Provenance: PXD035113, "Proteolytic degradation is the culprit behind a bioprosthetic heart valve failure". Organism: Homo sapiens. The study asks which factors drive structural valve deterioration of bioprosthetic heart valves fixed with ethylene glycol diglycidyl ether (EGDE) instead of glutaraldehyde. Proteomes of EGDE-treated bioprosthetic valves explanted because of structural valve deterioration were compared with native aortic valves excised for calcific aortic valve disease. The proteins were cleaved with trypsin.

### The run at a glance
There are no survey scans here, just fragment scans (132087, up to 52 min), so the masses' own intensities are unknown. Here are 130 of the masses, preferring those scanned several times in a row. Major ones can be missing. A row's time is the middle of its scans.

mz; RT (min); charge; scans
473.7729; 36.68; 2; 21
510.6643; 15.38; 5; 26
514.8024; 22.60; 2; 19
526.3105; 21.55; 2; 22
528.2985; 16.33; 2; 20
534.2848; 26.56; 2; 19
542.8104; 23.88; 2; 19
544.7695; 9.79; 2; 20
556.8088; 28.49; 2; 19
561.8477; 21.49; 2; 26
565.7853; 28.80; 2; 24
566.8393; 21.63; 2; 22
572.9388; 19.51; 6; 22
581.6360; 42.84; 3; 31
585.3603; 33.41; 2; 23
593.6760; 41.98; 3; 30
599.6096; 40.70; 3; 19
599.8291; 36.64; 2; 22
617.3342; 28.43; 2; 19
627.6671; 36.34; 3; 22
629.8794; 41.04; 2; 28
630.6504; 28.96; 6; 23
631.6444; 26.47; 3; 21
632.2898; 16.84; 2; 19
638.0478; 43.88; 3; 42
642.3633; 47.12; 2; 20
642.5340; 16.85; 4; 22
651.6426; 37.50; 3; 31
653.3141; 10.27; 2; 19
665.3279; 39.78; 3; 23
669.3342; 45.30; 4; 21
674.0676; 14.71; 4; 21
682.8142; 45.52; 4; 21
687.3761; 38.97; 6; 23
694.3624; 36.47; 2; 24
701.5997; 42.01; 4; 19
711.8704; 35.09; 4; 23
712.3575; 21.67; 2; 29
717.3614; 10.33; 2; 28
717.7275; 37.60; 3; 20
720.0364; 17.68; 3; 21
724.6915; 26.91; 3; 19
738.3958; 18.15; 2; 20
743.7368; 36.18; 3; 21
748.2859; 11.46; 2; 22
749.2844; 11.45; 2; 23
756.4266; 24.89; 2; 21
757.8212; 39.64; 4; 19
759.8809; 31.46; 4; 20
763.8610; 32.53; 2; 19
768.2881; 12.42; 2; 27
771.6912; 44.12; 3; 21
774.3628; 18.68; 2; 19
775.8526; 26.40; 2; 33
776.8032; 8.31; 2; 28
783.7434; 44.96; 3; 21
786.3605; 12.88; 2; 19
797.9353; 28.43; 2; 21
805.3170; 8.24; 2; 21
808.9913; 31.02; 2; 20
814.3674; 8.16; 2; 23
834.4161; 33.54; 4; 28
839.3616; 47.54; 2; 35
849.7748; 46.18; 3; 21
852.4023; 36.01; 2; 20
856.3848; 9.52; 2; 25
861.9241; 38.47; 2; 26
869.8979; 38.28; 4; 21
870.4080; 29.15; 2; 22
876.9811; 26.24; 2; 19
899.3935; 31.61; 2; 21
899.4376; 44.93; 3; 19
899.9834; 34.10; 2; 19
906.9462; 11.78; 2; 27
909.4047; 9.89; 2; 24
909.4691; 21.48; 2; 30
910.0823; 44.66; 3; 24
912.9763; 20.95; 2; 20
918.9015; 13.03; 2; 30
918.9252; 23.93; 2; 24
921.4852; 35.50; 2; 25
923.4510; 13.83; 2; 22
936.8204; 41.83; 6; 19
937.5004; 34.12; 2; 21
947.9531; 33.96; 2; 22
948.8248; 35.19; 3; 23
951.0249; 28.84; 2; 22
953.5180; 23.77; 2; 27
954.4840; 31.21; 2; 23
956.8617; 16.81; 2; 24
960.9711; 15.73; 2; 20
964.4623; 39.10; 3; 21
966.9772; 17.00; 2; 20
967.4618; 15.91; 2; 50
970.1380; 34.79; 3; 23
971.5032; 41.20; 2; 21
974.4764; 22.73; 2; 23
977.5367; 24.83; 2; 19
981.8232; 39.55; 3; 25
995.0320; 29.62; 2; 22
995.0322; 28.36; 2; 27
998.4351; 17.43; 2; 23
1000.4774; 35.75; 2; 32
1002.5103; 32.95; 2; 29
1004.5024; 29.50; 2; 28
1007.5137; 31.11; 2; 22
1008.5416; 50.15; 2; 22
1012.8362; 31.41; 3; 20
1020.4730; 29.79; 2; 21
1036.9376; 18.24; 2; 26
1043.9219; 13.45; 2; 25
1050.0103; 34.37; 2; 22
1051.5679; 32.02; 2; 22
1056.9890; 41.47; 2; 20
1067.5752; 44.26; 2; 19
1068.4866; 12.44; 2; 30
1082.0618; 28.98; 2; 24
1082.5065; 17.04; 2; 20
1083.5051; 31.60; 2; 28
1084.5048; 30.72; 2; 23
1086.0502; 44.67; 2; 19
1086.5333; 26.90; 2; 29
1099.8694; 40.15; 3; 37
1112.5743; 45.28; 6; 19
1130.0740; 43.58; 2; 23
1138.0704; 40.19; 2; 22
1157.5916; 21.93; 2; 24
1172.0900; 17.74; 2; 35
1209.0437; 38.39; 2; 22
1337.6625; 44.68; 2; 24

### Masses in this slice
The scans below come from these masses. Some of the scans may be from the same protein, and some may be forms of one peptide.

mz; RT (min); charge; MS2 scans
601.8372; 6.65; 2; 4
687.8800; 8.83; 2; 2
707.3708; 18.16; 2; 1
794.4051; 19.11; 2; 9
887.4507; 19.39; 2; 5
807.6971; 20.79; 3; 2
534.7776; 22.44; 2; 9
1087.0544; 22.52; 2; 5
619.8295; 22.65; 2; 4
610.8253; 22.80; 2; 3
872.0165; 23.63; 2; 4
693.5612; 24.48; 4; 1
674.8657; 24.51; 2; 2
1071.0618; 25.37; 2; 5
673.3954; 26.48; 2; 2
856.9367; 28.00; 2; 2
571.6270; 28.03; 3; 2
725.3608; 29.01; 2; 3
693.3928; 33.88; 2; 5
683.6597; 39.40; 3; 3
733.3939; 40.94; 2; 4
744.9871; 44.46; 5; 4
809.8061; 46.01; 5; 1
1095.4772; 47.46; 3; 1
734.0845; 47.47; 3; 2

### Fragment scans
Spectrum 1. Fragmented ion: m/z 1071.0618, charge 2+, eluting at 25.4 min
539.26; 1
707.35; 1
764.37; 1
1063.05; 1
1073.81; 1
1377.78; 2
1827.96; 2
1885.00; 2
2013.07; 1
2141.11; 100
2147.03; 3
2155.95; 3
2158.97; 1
Proposed peptide: GAQGPAGPAGPPGLIGEQGISGPR (confidence 0.90)
From: Collagen alpha-3(VI) chain (COL6A3, P12111)
What each peak is: 539.26: b7; 707.35: b9; 764.37: b10; 1827.96: y20; 1885.00: y21; 2141.11: precursor

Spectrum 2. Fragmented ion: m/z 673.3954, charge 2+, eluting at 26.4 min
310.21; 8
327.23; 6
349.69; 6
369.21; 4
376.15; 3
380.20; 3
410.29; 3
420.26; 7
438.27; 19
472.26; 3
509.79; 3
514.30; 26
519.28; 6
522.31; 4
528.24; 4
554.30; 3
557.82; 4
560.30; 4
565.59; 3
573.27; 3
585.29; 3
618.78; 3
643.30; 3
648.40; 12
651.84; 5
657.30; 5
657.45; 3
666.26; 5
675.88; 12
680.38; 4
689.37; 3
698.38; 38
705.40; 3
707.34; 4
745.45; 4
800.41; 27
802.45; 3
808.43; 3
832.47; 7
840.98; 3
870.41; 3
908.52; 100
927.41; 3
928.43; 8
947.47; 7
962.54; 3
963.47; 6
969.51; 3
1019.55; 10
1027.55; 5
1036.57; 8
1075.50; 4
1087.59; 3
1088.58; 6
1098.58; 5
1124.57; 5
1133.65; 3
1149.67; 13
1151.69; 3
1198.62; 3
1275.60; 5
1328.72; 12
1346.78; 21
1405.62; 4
Proposed peptide: PVLQPLPSPGVGGK (confidence 0.90)
From: Collagen alpha-3(VI) chain (COL6A3, P12111)
What each peak is: 310.21: b3; 349.69: y8(2+); 420.26: b4-H2O; 438.27: b4; 509.79: y11-H2O(2+); 514.30: y6; 648.40: b6; 680.38: y8-H2O; 698.38: y8; 745.45: b7; 908.52: y10; 1019.55: y11-NH3; 1036.57: y11; 1149.67: y12

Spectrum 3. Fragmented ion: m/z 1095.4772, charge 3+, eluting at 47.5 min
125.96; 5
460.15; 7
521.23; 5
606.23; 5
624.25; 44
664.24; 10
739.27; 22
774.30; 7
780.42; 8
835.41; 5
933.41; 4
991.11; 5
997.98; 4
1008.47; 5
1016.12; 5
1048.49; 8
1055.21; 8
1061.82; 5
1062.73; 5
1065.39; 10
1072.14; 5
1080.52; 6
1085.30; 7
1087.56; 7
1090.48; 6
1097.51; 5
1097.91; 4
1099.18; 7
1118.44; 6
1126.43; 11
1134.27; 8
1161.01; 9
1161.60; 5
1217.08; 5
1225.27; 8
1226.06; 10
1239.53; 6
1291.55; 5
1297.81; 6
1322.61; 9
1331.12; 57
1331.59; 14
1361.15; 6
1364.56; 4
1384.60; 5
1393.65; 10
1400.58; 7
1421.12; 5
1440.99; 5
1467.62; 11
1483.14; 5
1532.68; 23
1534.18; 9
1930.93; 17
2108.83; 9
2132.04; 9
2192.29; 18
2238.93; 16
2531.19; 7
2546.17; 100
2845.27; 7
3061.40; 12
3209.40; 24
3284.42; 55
Proposed peptide: DLTDFLENVLTC(cam)HVC(cam)LDIC(cam)NIDPSC(cam)GFG (confidence 0.75); alternatively another sequence or form (confidence 0.25)
From: Collagen alpha-3(VI) chain (COL6A3, P12111), if the peptide is right
What each peak is: 460.15: internal DPSC(cam); 606.23: y6-H2O; 624.25: y6; 739.27: y7; 1126.43: y10; 1239.53: y11; 1322.61: b22-NH3(2+); 1331.12: b22(2+); 1467.62: y13; 1930.93: b16; 2546.17: b21; 2845.27: b24; 3209.40: b27; 3284.42: precursor

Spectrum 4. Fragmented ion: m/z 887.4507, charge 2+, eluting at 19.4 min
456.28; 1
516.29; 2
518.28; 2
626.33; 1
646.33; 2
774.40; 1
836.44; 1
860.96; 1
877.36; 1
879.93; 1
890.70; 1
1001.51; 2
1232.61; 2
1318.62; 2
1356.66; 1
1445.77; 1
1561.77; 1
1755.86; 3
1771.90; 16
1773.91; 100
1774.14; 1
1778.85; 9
Proposed peptide: LVDKSTELNEEPLMR (confidence 0.90)
From: Collagen alpha-3(VI) chain (COL6A3, P12111)
What each peak is: 456.28: b4; 516.29: y4; 1001.51: y8; 1318.62: y11; 1561.77: y13; 1773.91: precursor

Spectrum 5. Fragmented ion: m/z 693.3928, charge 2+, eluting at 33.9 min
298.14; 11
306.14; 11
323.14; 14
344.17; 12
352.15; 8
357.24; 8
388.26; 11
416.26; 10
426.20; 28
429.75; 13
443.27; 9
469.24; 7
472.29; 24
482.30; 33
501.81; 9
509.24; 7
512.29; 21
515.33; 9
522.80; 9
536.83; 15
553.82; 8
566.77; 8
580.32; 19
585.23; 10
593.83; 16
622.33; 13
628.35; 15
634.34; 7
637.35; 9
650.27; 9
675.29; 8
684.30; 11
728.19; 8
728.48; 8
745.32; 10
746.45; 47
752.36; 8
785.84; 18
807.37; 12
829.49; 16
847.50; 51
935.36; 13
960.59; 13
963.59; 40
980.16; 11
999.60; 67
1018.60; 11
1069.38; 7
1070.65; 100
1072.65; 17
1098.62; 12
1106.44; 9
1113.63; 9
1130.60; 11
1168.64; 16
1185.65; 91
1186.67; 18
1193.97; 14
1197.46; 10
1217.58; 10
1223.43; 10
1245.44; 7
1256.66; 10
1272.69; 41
Proposed peptide: unknown

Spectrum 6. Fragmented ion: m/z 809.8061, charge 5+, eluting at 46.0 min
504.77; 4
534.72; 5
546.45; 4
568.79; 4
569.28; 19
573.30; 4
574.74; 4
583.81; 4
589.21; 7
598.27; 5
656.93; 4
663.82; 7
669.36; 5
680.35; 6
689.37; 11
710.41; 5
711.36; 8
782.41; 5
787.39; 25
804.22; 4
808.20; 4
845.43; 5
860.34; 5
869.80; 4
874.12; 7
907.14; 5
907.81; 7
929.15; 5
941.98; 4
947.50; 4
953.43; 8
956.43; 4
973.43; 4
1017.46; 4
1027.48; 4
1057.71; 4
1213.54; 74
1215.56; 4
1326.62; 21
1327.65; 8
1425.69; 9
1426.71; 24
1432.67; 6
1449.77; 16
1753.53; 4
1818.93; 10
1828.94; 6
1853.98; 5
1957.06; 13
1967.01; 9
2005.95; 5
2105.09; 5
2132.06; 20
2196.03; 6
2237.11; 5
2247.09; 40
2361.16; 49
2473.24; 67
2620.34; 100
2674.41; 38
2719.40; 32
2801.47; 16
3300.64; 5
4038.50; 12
Proposed peptide: YPPPAVESDAADIVFLIDSSEGVRPDGFAHIRDFVSR (confidence 0.90)
From: Collagen alpha-3(VI) chain (COL6A3, P12111)
What each peak is: 711.36: y19(3+); 787.39: y21(3+); 874.12: y23(3+); 907.14: y24(3+); 956.43: b9; 1027.48: b10; 1213.54: b12; 1326.62: b13; 1425.69: b14; 1828.94: y16; 2132.06: y19; 2247.09: y20; 2473.24: y22; 2620.34: y23; 2719.40: y24

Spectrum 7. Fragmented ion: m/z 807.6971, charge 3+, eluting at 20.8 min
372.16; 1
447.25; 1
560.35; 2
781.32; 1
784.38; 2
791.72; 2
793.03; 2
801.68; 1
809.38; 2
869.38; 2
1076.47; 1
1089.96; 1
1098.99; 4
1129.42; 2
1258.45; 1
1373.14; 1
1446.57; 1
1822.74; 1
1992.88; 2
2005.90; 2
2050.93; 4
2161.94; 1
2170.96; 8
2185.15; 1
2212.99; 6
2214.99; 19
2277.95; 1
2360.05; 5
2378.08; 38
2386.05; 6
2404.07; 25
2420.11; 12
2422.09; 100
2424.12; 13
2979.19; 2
Proposed peptide: AHYGGFTVQNEANKYQISVNK with an iron(III) ion in place of three protons (+52.911 Da) (unlocalised) (confidence 0.40); alternatively another sequence or form (confidence 0.60)
From: Fibrinogen beta chain (FGB, P02675), if the peptide is right
What each peak is: 372.16: b3; 447.25: y4; 560.35: y5; 1992.88: y17; 2212.99: y19

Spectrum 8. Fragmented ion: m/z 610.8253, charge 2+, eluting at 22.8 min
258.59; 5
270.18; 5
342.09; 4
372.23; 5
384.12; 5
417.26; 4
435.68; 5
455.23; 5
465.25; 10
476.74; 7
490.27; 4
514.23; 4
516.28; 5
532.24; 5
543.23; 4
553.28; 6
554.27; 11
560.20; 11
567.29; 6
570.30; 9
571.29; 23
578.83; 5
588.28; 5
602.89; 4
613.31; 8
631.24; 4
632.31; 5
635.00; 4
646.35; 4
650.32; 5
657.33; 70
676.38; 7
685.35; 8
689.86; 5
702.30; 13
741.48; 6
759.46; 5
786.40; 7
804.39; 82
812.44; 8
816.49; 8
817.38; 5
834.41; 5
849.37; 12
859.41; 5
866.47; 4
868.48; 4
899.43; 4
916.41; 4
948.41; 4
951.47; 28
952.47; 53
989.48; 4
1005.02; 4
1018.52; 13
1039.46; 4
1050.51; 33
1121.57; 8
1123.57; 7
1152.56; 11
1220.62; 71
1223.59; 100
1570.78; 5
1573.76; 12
Proposed peptide: VAVFFSNT(-h2o)PTR (confidence 0.40); alternatively VAVFFSNTPT(-h2o)R (confidence 0.40); alternatively another sequence or form (confidence 0.20)
From: Collagen alpha-3(VI) chain (COL6A3, P12111)
What each peak is (top candidate): 270.18: b3; 417.26: b4; 465.25: internal AVFF; 553.28: y5-NH3; 570.30: y5; 657.33: y6; 786.40: y7-H2O; 804.39: y7; 951.47: y8; 1121.57: y10

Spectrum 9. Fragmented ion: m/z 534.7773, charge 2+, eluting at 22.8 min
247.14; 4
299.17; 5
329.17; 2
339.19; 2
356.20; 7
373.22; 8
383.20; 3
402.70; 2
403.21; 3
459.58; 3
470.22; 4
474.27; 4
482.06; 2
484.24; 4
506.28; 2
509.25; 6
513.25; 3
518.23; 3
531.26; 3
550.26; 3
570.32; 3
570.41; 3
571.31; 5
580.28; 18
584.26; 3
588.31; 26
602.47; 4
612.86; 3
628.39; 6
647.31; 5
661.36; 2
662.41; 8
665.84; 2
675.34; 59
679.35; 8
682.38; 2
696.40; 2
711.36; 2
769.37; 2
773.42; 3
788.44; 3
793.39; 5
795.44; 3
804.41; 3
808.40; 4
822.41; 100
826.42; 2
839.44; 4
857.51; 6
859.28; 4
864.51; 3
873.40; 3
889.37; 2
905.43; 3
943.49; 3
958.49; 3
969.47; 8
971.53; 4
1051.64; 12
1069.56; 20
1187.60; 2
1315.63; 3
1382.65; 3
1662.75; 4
Proposed peptide: VFFSNTPTR (confidence 0.99)
From: Collagen alpha-3(VI) chain (COL6A3, P12111)
What each peak is: 247.14: b2; 329.17: y6-H2O(2+); 356.20: y3-NH3; 373.22: y3; 402.70: y7-H2O(2+); 474.27: y4; 588.31: y5; 675.34: y6; 793.39: b7; 804.41: y7-H2O; 822.41: y7; 969.47: y8

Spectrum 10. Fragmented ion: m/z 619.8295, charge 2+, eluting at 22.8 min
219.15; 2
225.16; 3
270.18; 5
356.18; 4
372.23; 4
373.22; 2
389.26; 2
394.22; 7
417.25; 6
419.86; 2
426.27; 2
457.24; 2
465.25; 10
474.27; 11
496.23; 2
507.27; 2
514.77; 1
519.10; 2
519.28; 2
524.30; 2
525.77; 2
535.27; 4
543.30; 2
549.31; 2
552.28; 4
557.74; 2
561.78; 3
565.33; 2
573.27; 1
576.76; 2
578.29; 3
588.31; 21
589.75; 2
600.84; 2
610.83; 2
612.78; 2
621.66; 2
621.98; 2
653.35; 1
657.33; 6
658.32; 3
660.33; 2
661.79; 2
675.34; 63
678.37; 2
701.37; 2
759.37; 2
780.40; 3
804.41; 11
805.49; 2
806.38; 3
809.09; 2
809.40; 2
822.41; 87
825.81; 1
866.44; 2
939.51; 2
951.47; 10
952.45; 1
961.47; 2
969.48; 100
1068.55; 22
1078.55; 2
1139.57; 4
Against scan 9, the neutral mass is about 170.10 Da heavier. Recurring here: that scan's y3, y4, y5, y6, y7 and y8. Moved by the same mass: scan 9's b2 to 417.25 (b4 here).
Proposed peptide: VAVFFSNTPTR (confidence 0.99)
From: Collagen alpha-3(VI) chain (COL6A3, P12111)
What each peak is: 270.18: b3; 373.22: y3; 389.26: a4; 417.25: b4; 457.24: y4-NH3; 465.25: internal AVFF; 474.27: y4; 525.77: y9-H2O(2+); 561.78: y10-NH3(2+); 588.31: y5; 610.83: precursor-H2O(2+); 657.33: y6-H2O; 658.32: y6-NH3; 675.34: y6; 804.41: y7-H2O; 822.41: y7; 866.44: b8; 951.47: y8-H2O; 952.45: y8-NH3; 969.48: y8; 1068.55: y9; 1139.57: y10

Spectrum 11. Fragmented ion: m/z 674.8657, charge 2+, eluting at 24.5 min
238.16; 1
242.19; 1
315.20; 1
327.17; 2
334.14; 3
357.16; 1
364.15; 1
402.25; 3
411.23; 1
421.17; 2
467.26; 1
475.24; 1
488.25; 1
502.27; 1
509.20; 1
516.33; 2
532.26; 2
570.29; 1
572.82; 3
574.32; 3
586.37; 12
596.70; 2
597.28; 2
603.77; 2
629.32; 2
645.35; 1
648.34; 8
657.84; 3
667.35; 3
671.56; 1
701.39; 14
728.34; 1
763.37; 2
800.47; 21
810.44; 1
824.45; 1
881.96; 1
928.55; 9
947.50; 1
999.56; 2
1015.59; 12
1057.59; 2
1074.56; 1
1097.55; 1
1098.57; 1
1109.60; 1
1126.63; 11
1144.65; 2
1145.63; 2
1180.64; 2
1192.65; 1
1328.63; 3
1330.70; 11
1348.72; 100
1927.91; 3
Proposed peptide: GFESKVDAILNR (confidence 0.99)
From: Collagen alpha-3(VI) chain (COL6A3, P12111)
What each peak is: 315.20: internal SKV; 334.14: b3; 364.15: internal FES; 402.25: y3; 421.17: b4; 572.82: y10(2+); 586.37: y5; 648.34: b6; 701.39: y6; 763.37: b7; 800.47: y7; 928.55: y8; 947.50: b9; 1015.59: y9; 1126.63: y10-H2O; 1144.65: y10; 1348.72: precursor

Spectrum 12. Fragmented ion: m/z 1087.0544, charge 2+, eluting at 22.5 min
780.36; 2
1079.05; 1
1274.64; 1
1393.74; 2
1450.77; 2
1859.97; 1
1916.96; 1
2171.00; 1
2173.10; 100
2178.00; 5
Proposed peptide: GAQGP(ox)AGPAGPP(ox)GLIGEQGISGPR (confidence 0.15); alternatively GAQGPAGP(ox)AGPP(ox)GLIGEQGISGPR (confidence 0.15); alternatively another sequence or form (confidence 0.70)
From: Collagen alpha-3(VI) chain (COL6A3, P12111), if the peptide is right
What each peak is (top candidate): 780.36: b10; 1393.74: y14; 1450.77: y15; 1859.97: y20; 2173.10: precursor

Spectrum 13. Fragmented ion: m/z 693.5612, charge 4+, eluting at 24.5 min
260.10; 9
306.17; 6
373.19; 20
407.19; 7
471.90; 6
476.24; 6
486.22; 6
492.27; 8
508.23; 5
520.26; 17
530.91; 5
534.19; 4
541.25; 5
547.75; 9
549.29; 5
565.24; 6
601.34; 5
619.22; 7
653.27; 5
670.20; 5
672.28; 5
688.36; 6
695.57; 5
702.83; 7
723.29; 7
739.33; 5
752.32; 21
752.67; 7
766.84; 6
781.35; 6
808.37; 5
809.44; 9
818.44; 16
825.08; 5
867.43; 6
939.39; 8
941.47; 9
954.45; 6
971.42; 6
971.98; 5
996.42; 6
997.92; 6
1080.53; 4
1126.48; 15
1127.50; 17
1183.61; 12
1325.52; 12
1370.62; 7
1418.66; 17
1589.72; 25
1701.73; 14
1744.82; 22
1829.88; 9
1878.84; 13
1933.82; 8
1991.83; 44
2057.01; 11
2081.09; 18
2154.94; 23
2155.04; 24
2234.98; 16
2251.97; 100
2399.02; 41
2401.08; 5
Proposed peptide: C(cam)VLFPYGGC(cam)QGN(deam)GNKFYSEKEC(cam)R (confidence 0.70); alternatively C(cam)VLFPYGGC(cam)QGNGN(deam)KFYSEKEC(cam)R (confidence 0.15)
From: Protein AMBP (AMBP, P02760)
What each peak is (top candidate): 260.10: b2; 373.19: b3; 486.22: y7(2+); 492.27: a4; 520.26: b4; 766.84: y12(2+); 808.37: y6; 939.39: y15(2+); 971.42: y7; 996.42: y17(2+); 1126.48: y19(2+); 1589.72: y13; 1991.83: y17; 2154.94: y18; 2251.97: y19; 2399.02: y20

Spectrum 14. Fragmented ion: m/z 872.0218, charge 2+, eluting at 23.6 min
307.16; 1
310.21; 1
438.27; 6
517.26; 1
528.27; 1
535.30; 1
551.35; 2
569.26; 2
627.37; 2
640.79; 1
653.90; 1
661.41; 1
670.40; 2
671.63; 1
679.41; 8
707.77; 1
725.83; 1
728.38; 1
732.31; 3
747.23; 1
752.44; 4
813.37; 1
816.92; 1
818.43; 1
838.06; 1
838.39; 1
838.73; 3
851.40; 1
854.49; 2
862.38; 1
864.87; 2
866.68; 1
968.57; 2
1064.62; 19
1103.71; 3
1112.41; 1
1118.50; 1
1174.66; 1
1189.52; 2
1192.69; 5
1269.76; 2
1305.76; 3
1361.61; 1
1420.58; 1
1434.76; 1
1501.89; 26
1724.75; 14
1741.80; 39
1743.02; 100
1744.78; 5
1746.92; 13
Proposed peptide: LQPVLQPLPSPGVGGKR (confidence 0.90)
From: Collagen alpha-3(VI) chain (COL6A3, P12111)
What each peak is: 310.21: internal PVL; 438.27: b4; 551.35: b5; 661.41: b6-H2O; 670.40: y7; 679.41: b6; 854.49: y9; 1064.62: y11; 1174.66: y12-H2O; 1192.69: y12; 1305.76: y13; 1501.89: y15; 1743.02: precursor

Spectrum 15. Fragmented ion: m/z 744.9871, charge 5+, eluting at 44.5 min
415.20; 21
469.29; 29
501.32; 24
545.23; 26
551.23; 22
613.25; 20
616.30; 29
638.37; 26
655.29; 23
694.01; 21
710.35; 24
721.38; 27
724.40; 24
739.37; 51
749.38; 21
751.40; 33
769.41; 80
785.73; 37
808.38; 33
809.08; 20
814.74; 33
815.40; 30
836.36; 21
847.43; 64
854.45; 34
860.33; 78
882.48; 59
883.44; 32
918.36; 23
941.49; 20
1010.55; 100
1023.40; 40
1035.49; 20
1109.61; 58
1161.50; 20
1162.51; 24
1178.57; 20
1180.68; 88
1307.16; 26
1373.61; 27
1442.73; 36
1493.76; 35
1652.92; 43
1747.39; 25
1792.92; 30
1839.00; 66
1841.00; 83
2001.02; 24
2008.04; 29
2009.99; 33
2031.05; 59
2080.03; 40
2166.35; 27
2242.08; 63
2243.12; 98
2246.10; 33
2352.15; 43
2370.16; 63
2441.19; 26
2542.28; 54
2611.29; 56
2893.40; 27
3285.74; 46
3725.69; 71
Proposed peptide: LEIGQDLIQVAVAQYADTVRPEFYFN(deam)THPTKR (confidence 0.85); alternatively another sequence or form (confidence 0.15)
From: Collagen alpha-3(VI) chain (COL6A3, P12111)
What each peak is: 501.32: y4; 638.37: y5; 694.01: y17(3+); 751.40: b7-H2O; 769.41: b7; 814.74: y20(3+); 847.43: y13(2+); 854.45: y7; 882.48: b8; 1010.55: b9; 1109.61: b10; 1792.92: y14; 2080.03: y17; 2243.12: y18

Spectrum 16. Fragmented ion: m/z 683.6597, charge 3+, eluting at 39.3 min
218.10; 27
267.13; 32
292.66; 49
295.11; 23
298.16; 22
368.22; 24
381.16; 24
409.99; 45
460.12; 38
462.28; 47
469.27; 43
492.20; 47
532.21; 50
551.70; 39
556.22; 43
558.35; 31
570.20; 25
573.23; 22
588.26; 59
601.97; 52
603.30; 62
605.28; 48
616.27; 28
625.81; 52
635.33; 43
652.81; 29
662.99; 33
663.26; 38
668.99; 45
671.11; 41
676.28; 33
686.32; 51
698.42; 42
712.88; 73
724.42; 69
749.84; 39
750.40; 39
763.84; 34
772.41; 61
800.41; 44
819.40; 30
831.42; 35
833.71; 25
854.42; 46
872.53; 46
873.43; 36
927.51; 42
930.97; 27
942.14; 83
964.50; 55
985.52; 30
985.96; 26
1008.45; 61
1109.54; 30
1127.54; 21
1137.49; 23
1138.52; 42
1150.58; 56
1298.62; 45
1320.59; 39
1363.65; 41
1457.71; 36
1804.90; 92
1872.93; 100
Proposed peptide: (cam)-MGPTELLIEMEDWKGDK (confidence 0.30); alternatively MGPTE(cam)LLIEMEDWKGDK (confidence 0.05); alternatively another sequence or form (confidence 0.65)
From: Fibrinogen beta chain (FGB, P02675), if the peptide is right
What each peak is (top candidate): 218.10: a2; 573.23: b5; 601.97: y15(3+); 686.32: b6; 930.97: y16(2+); 1008.45: y8; 1137.49: y9; 1363.65: y11

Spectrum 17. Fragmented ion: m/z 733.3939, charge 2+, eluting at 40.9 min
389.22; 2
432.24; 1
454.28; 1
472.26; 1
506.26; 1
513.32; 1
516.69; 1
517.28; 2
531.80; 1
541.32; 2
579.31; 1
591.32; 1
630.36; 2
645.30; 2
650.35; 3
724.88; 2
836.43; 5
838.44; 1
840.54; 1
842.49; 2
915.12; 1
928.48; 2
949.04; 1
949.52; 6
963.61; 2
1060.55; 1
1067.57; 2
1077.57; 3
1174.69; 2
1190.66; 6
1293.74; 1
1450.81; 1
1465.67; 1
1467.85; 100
Proposed peptide: (cam)-AFIQLWAFDAVK (confidence 0.70); alternatively another sequence or form (confidence 0.30)
From: Protein AMBP (AMBP, P02760), if the peptide is right
What each peak is: 389.22: b3; 432.24: y4; 517.28: b4; 541.32: internal IQLW; 579.31: y5; 630.36: b5; 650.35: y6; 724.88: precursor-NH3(2+); 836.43: y7; 949.52: y8; 1060.55: y9-NH3; 1077.57: y9; 1190.66: y10

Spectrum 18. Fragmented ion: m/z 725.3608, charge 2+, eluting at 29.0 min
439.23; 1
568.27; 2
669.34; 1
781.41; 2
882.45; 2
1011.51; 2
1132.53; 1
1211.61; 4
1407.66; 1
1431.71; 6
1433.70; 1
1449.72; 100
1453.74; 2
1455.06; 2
Proposed peptide: unidentified

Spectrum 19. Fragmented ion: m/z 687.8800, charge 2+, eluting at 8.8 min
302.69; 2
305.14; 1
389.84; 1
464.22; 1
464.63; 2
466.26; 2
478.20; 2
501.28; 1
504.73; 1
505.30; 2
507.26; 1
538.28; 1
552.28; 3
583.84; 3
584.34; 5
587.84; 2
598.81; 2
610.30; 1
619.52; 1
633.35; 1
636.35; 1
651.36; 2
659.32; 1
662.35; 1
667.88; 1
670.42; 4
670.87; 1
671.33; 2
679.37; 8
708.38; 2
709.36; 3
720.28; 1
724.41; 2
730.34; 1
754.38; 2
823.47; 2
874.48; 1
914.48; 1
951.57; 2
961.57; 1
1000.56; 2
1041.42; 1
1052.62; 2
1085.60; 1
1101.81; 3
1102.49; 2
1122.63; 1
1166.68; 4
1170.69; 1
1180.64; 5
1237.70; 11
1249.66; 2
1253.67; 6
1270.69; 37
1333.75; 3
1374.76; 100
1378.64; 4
Proposed peptide: HANTKVGLEHLR (confidence 0.90)
From: Collagen alpha-3(VI) chain (COL6A3, P12111)
What each peak is: 305.14: b3-H2O; 552.28: b5; 583.84: y10(2+); 633.35: b6-H2O; 651.36: b6; 679.37: precursor-NH3(2+); 708.38: b7; 724.41: y6; 823.47: y7; 951.57: y8; 1052.62: y9; 1166.68: y10; 1237.70: y11; 1374.76: precursor

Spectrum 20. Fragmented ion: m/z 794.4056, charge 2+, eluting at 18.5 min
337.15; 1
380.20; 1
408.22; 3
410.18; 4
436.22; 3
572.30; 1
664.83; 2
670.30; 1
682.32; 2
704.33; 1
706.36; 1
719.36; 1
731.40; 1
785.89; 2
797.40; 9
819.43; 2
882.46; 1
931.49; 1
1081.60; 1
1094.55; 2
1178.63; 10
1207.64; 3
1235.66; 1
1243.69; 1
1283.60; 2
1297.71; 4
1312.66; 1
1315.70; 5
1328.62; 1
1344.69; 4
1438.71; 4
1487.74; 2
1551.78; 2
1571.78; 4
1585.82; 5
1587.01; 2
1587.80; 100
Proposed peptide: (cam)-SQHPYVLTEDTLK (confidence 0.65); alternatively another sequence or form (confidence 0.35)
From: Collagen alpha-3(VI) chain (COL6A3, P12111), if the peptide is right
What each peak is: 410.18: b3; 670.30: b5; 706.36: y6; 785.89: precursor-NH3(2+); 819.43: y7; 882.46: b7; 1178.63: y10; 1315.70: y11; 1328.62: b11; 1587.80: precursor

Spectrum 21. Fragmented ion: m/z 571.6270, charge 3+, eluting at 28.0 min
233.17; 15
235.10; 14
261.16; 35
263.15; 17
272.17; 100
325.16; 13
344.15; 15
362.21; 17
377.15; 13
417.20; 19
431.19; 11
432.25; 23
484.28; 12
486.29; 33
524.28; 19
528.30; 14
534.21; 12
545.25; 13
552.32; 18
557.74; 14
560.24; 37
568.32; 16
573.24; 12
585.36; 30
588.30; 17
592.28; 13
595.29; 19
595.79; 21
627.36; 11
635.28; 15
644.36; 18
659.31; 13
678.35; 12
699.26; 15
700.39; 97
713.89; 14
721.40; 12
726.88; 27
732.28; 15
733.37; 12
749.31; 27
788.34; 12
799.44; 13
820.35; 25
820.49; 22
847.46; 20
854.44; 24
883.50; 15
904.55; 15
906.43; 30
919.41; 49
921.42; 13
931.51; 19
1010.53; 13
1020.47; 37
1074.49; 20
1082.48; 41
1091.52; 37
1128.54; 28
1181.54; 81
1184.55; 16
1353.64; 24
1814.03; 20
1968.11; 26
Proposed peptide: FLVYVANFDEKDPR (confidence 0.99)
From: Rab GDP dissociation inhibitor beta (GDI2, P50395)
What each peak is: 233.17: a2; 261.16: b2; 272.17: y2; 362.21: internal VYV; 595.79: y10(2+); 906.43: y7; 1020.47: y8; 1074.49: y9-NH3; 1091.52: y9; 1181.54: b10-NH3; 1353.64: y11

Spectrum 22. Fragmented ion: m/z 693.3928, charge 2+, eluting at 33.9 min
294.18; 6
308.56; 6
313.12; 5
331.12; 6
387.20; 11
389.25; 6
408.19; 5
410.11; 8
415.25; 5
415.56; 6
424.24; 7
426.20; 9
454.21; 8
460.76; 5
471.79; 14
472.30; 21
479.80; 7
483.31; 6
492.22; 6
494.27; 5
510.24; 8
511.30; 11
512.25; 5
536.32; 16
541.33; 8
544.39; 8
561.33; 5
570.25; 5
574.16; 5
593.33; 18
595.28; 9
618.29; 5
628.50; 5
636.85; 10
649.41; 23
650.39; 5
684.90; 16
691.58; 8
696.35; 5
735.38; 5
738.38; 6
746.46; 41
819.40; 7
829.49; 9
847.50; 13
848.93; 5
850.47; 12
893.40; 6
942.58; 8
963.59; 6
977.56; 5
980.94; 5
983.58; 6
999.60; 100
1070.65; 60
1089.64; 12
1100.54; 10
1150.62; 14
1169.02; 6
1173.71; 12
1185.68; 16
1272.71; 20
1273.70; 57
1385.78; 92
Proposed peptide: LSDAGIT(-h2o)PLFLTR (confidence 0.70); alternatively another sequence or form (confidence 0.30)
From: Collagen alpha-3(VI) chain (COL6A3, P12111), if the peptide is right
What each peak is: 294.18: internal IT(-h2o)P; 331.12: internal SDAG; 389.25: y3; 415.25: y7(2+); 426.20: b5-H2O; 471.79: y8(2+); 536.32: y4; 593.33: y11(2+); 636.85: y12(2+); 649.41: y5; 746.46: y6; 829.49: y7; 850.47: b9; 942.58: y8; 999.60: y9; 1070.65: y10; 1185.68: y11; 1272.71: y12; 1385.78: precursor

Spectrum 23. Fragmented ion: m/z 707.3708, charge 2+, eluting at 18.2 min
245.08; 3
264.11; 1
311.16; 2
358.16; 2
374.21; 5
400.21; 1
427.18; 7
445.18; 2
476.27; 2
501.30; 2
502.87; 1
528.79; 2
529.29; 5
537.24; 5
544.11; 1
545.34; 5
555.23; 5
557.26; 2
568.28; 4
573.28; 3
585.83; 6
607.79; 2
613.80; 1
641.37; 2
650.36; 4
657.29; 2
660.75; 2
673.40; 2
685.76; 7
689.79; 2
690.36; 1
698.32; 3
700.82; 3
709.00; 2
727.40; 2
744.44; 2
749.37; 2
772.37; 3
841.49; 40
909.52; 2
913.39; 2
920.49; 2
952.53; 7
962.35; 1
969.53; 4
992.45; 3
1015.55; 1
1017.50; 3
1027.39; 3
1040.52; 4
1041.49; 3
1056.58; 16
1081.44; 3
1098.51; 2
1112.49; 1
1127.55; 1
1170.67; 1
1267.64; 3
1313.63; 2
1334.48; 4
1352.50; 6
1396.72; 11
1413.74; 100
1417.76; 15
Proposed peptide: DEISQPAQELKR (confidence 0.99)
From: Collagen alpha-3(VI) chain (COL6A3, P12111)
What each peak is: 245.08: b2; 358.16: b3; 427.18: b4-H2O; 445.18: b4; 476.27: y8-H2O(2+); 528.79: y9(2+); 545.34: y4; 555.23: b5-H2O; 673.40: y5; 727.40: y6-NH3; 744.44: y6; 841.49: y7; 952.53: y8-NH3; 969.53: y8; 1056.58: y9; 1413.74: precursor

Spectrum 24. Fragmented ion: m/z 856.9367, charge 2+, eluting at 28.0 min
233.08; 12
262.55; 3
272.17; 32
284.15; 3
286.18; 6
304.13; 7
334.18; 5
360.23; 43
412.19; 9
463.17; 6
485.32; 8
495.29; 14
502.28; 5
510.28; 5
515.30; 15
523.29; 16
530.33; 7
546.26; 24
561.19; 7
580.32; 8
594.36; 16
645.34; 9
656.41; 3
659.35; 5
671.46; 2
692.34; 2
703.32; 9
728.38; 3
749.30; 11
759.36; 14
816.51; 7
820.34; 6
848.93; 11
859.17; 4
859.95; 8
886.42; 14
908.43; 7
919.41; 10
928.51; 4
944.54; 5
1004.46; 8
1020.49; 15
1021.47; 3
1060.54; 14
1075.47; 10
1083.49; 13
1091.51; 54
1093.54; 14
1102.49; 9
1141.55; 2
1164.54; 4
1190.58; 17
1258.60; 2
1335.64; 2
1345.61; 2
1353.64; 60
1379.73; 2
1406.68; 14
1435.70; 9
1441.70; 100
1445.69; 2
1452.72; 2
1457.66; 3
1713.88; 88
The same neutral mass as scan 21, in a different charge state and at about the same time. Recurring here: that scan's y2, y8, y9 and y11.
Proposed peptide: FLVYVANFDEKDPR (confidence 0.99)
From: Rab GDP dissociation inhibitor beta (GDI2, P50395)
What each peak is: 272.17: y2; 334.18: internal YVA; 360.23: b3; 523.29: b4; 546.26: y9(2+); 759.36: y6; 1020.49: y8; 1091.51: y9; 1190.58: y10; 1335.64: y11-H2O; 1353.64: y11; 1435.70: y12-NH3; 1441.70: b12; 1452.72: y12

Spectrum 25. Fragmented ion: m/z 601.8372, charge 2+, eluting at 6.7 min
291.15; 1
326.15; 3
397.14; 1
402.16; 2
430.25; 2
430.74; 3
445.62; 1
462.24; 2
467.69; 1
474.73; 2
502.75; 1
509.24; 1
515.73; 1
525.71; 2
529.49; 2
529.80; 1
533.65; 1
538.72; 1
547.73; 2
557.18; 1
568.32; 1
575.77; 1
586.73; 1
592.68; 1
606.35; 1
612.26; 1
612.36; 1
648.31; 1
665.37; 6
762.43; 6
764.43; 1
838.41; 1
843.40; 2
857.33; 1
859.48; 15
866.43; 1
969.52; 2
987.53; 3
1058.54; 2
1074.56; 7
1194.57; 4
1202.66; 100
Proposed peptide: KSQPPPPQPAR (confidence 0.99)
From: Collagen alpha-3(VI) chain (COL6A3, P12111)
What each peak is: 430.25: y8(2+); 568.32: y5; 665.37: y6; 762.43: y7; 859.48: y8; 987.53: y9; 1074.56: y10; 1202.66: precursor

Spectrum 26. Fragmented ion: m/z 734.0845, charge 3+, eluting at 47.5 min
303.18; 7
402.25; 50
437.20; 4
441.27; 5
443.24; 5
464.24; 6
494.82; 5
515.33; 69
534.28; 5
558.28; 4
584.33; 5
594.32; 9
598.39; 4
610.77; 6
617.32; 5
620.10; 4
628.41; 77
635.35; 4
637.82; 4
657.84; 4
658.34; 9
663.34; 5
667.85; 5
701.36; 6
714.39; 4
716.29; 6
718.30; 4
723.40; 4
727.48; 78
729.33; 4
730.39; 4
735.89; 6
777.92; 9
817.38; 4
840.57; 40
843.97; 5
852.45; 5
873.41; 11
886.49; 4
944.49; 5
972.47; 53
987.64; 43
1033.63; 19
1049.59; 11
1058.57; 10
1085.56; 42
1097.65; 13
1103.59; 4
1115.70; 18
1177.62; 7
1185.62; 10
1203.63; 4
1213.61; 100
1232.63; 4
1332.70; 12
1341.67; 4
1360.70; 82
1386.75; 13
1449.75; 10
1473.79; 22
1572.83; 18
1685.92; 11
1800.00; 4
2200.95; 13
Proposed peptide: SAGSRIEDGVLQFLVLLVAGR (confidence 0.99)
From: Collagen alpha-3(VI) chain (COL6A3, P12111)
What each peak is: 303.18: y3; 402.25: y4; 437.20: b9(2+); 515.33: y5; 534.28: b11-H2O(2+); 628.41: y6; 701.36: b7; 727.48: y7; 777.92: b15-H2O(2+); 840.57: y8; 873.41: b9; 972.47: b10; 987.64: y9; 1085.56: b11; 1115.70: y10; 1185.62: a12; 1213.61: b12; 1332.70: a13; 1360.70: b13; 1473.79: b14; 1572.83: b15; 1685.92: b16

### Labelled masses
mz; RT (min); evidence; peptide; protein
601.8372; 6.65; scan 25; KSQPPPPQPAR; COL6A3
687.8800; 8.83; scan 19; HANTKVGLEHLR; COL6A3
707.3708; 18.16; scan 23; DEISQPAQELKR; COL6A3
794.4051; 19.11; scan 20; (cam)-SQHPYVLTEDTLK (uncertain); COL6A3, if the peptide is right
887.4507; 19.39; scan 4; LVDKSTELNEEPLMR; COL6A3
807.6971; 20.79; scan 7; AHYGGFTVQNEANKYQISVNK + an iron(III) ion in place of three protons (+52.911 Da) (site open) (only a guess); FGB, if the peptide is right
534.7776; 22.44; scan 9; VFFSNTPTR; COL6A3
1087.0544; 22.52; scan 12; GAQGP(ox)AGPAGPP(ox)GLIGEQGISGPR (only a guess); COL6A3, if the peptide is right
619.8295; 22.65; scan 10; VAVFFSNTPTR; COL6A3
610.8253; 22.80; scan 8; VAVFFSNT(-h2o)PTR (site uncertain); COL6A3
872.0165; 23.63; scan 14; LQPVLQPLPSPGVGGKR; COL6A3
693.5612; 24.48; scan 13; C(cam)VLFPYGGC(cam)QGN(deam)GNKFYSEKEC(cam)R (site uncertain); AMBP
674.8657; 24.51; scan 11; GFESKVDAILNR; COL6A3
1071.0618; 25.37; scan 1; GAQGPAGPAGPPGLIGEQGISGPR; COL6A3
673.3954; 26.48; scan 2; PVLQPLPSPGVGGK; COL6A3
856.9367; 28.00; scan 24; FLVYVANFDEKDPR; GDI2
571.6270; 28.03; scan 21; FLVYVANFDEKDPR; GDI2
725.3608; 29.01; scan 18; unlabelled; -
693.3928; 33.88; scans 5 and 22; LSDAGIT(-h2o)PLFLTR (uncertain); COL6A3, if the peptide is right
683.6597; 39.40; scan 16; (cam)-MGPTELLIEMEDWKGDK (only a guess); FGB, if the peptide is right
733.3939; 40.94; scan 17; (cam)-AFIQLWAFDAVK (uncertain); AMBP, if the peptide is right
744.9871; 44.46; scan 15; LEIGQDLIQVAVAQYADTVRPEFYFN(deam)THPTKR; COL6A3
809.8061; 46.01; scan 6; YPPPAVESDAADIVFLIDSSEGVRPDGFAHIRDFVSR; COL6A3
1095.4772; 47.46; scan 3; DLTDFLENVLTC(cam)HVC(cam)LDIC(cam)NIDPSC(cam)GFG (uncertain); COL6A3, if the peptide is right
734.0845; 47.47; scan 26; SAGSRIEDGVLQFLVLLVAGR; COL6A3

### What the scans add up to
- Scans 1, 2, 4, 6, 8, 9, 10, 11, 14, 15, 19, 23, 25 and 26: 13 peptides of Collagen alpha-3(VI) chain (COL6A3, P12111). These scans cover residues 475-506, 563-574, 931-951, 1216-1232, 1425-1461, 1716-1727, 1857-1868, 2228-2251, 2511-2521, 2797-2811 and 3078-3088 of its 3177 residues. Scans 3, 12, 20 and 22 may belong here too.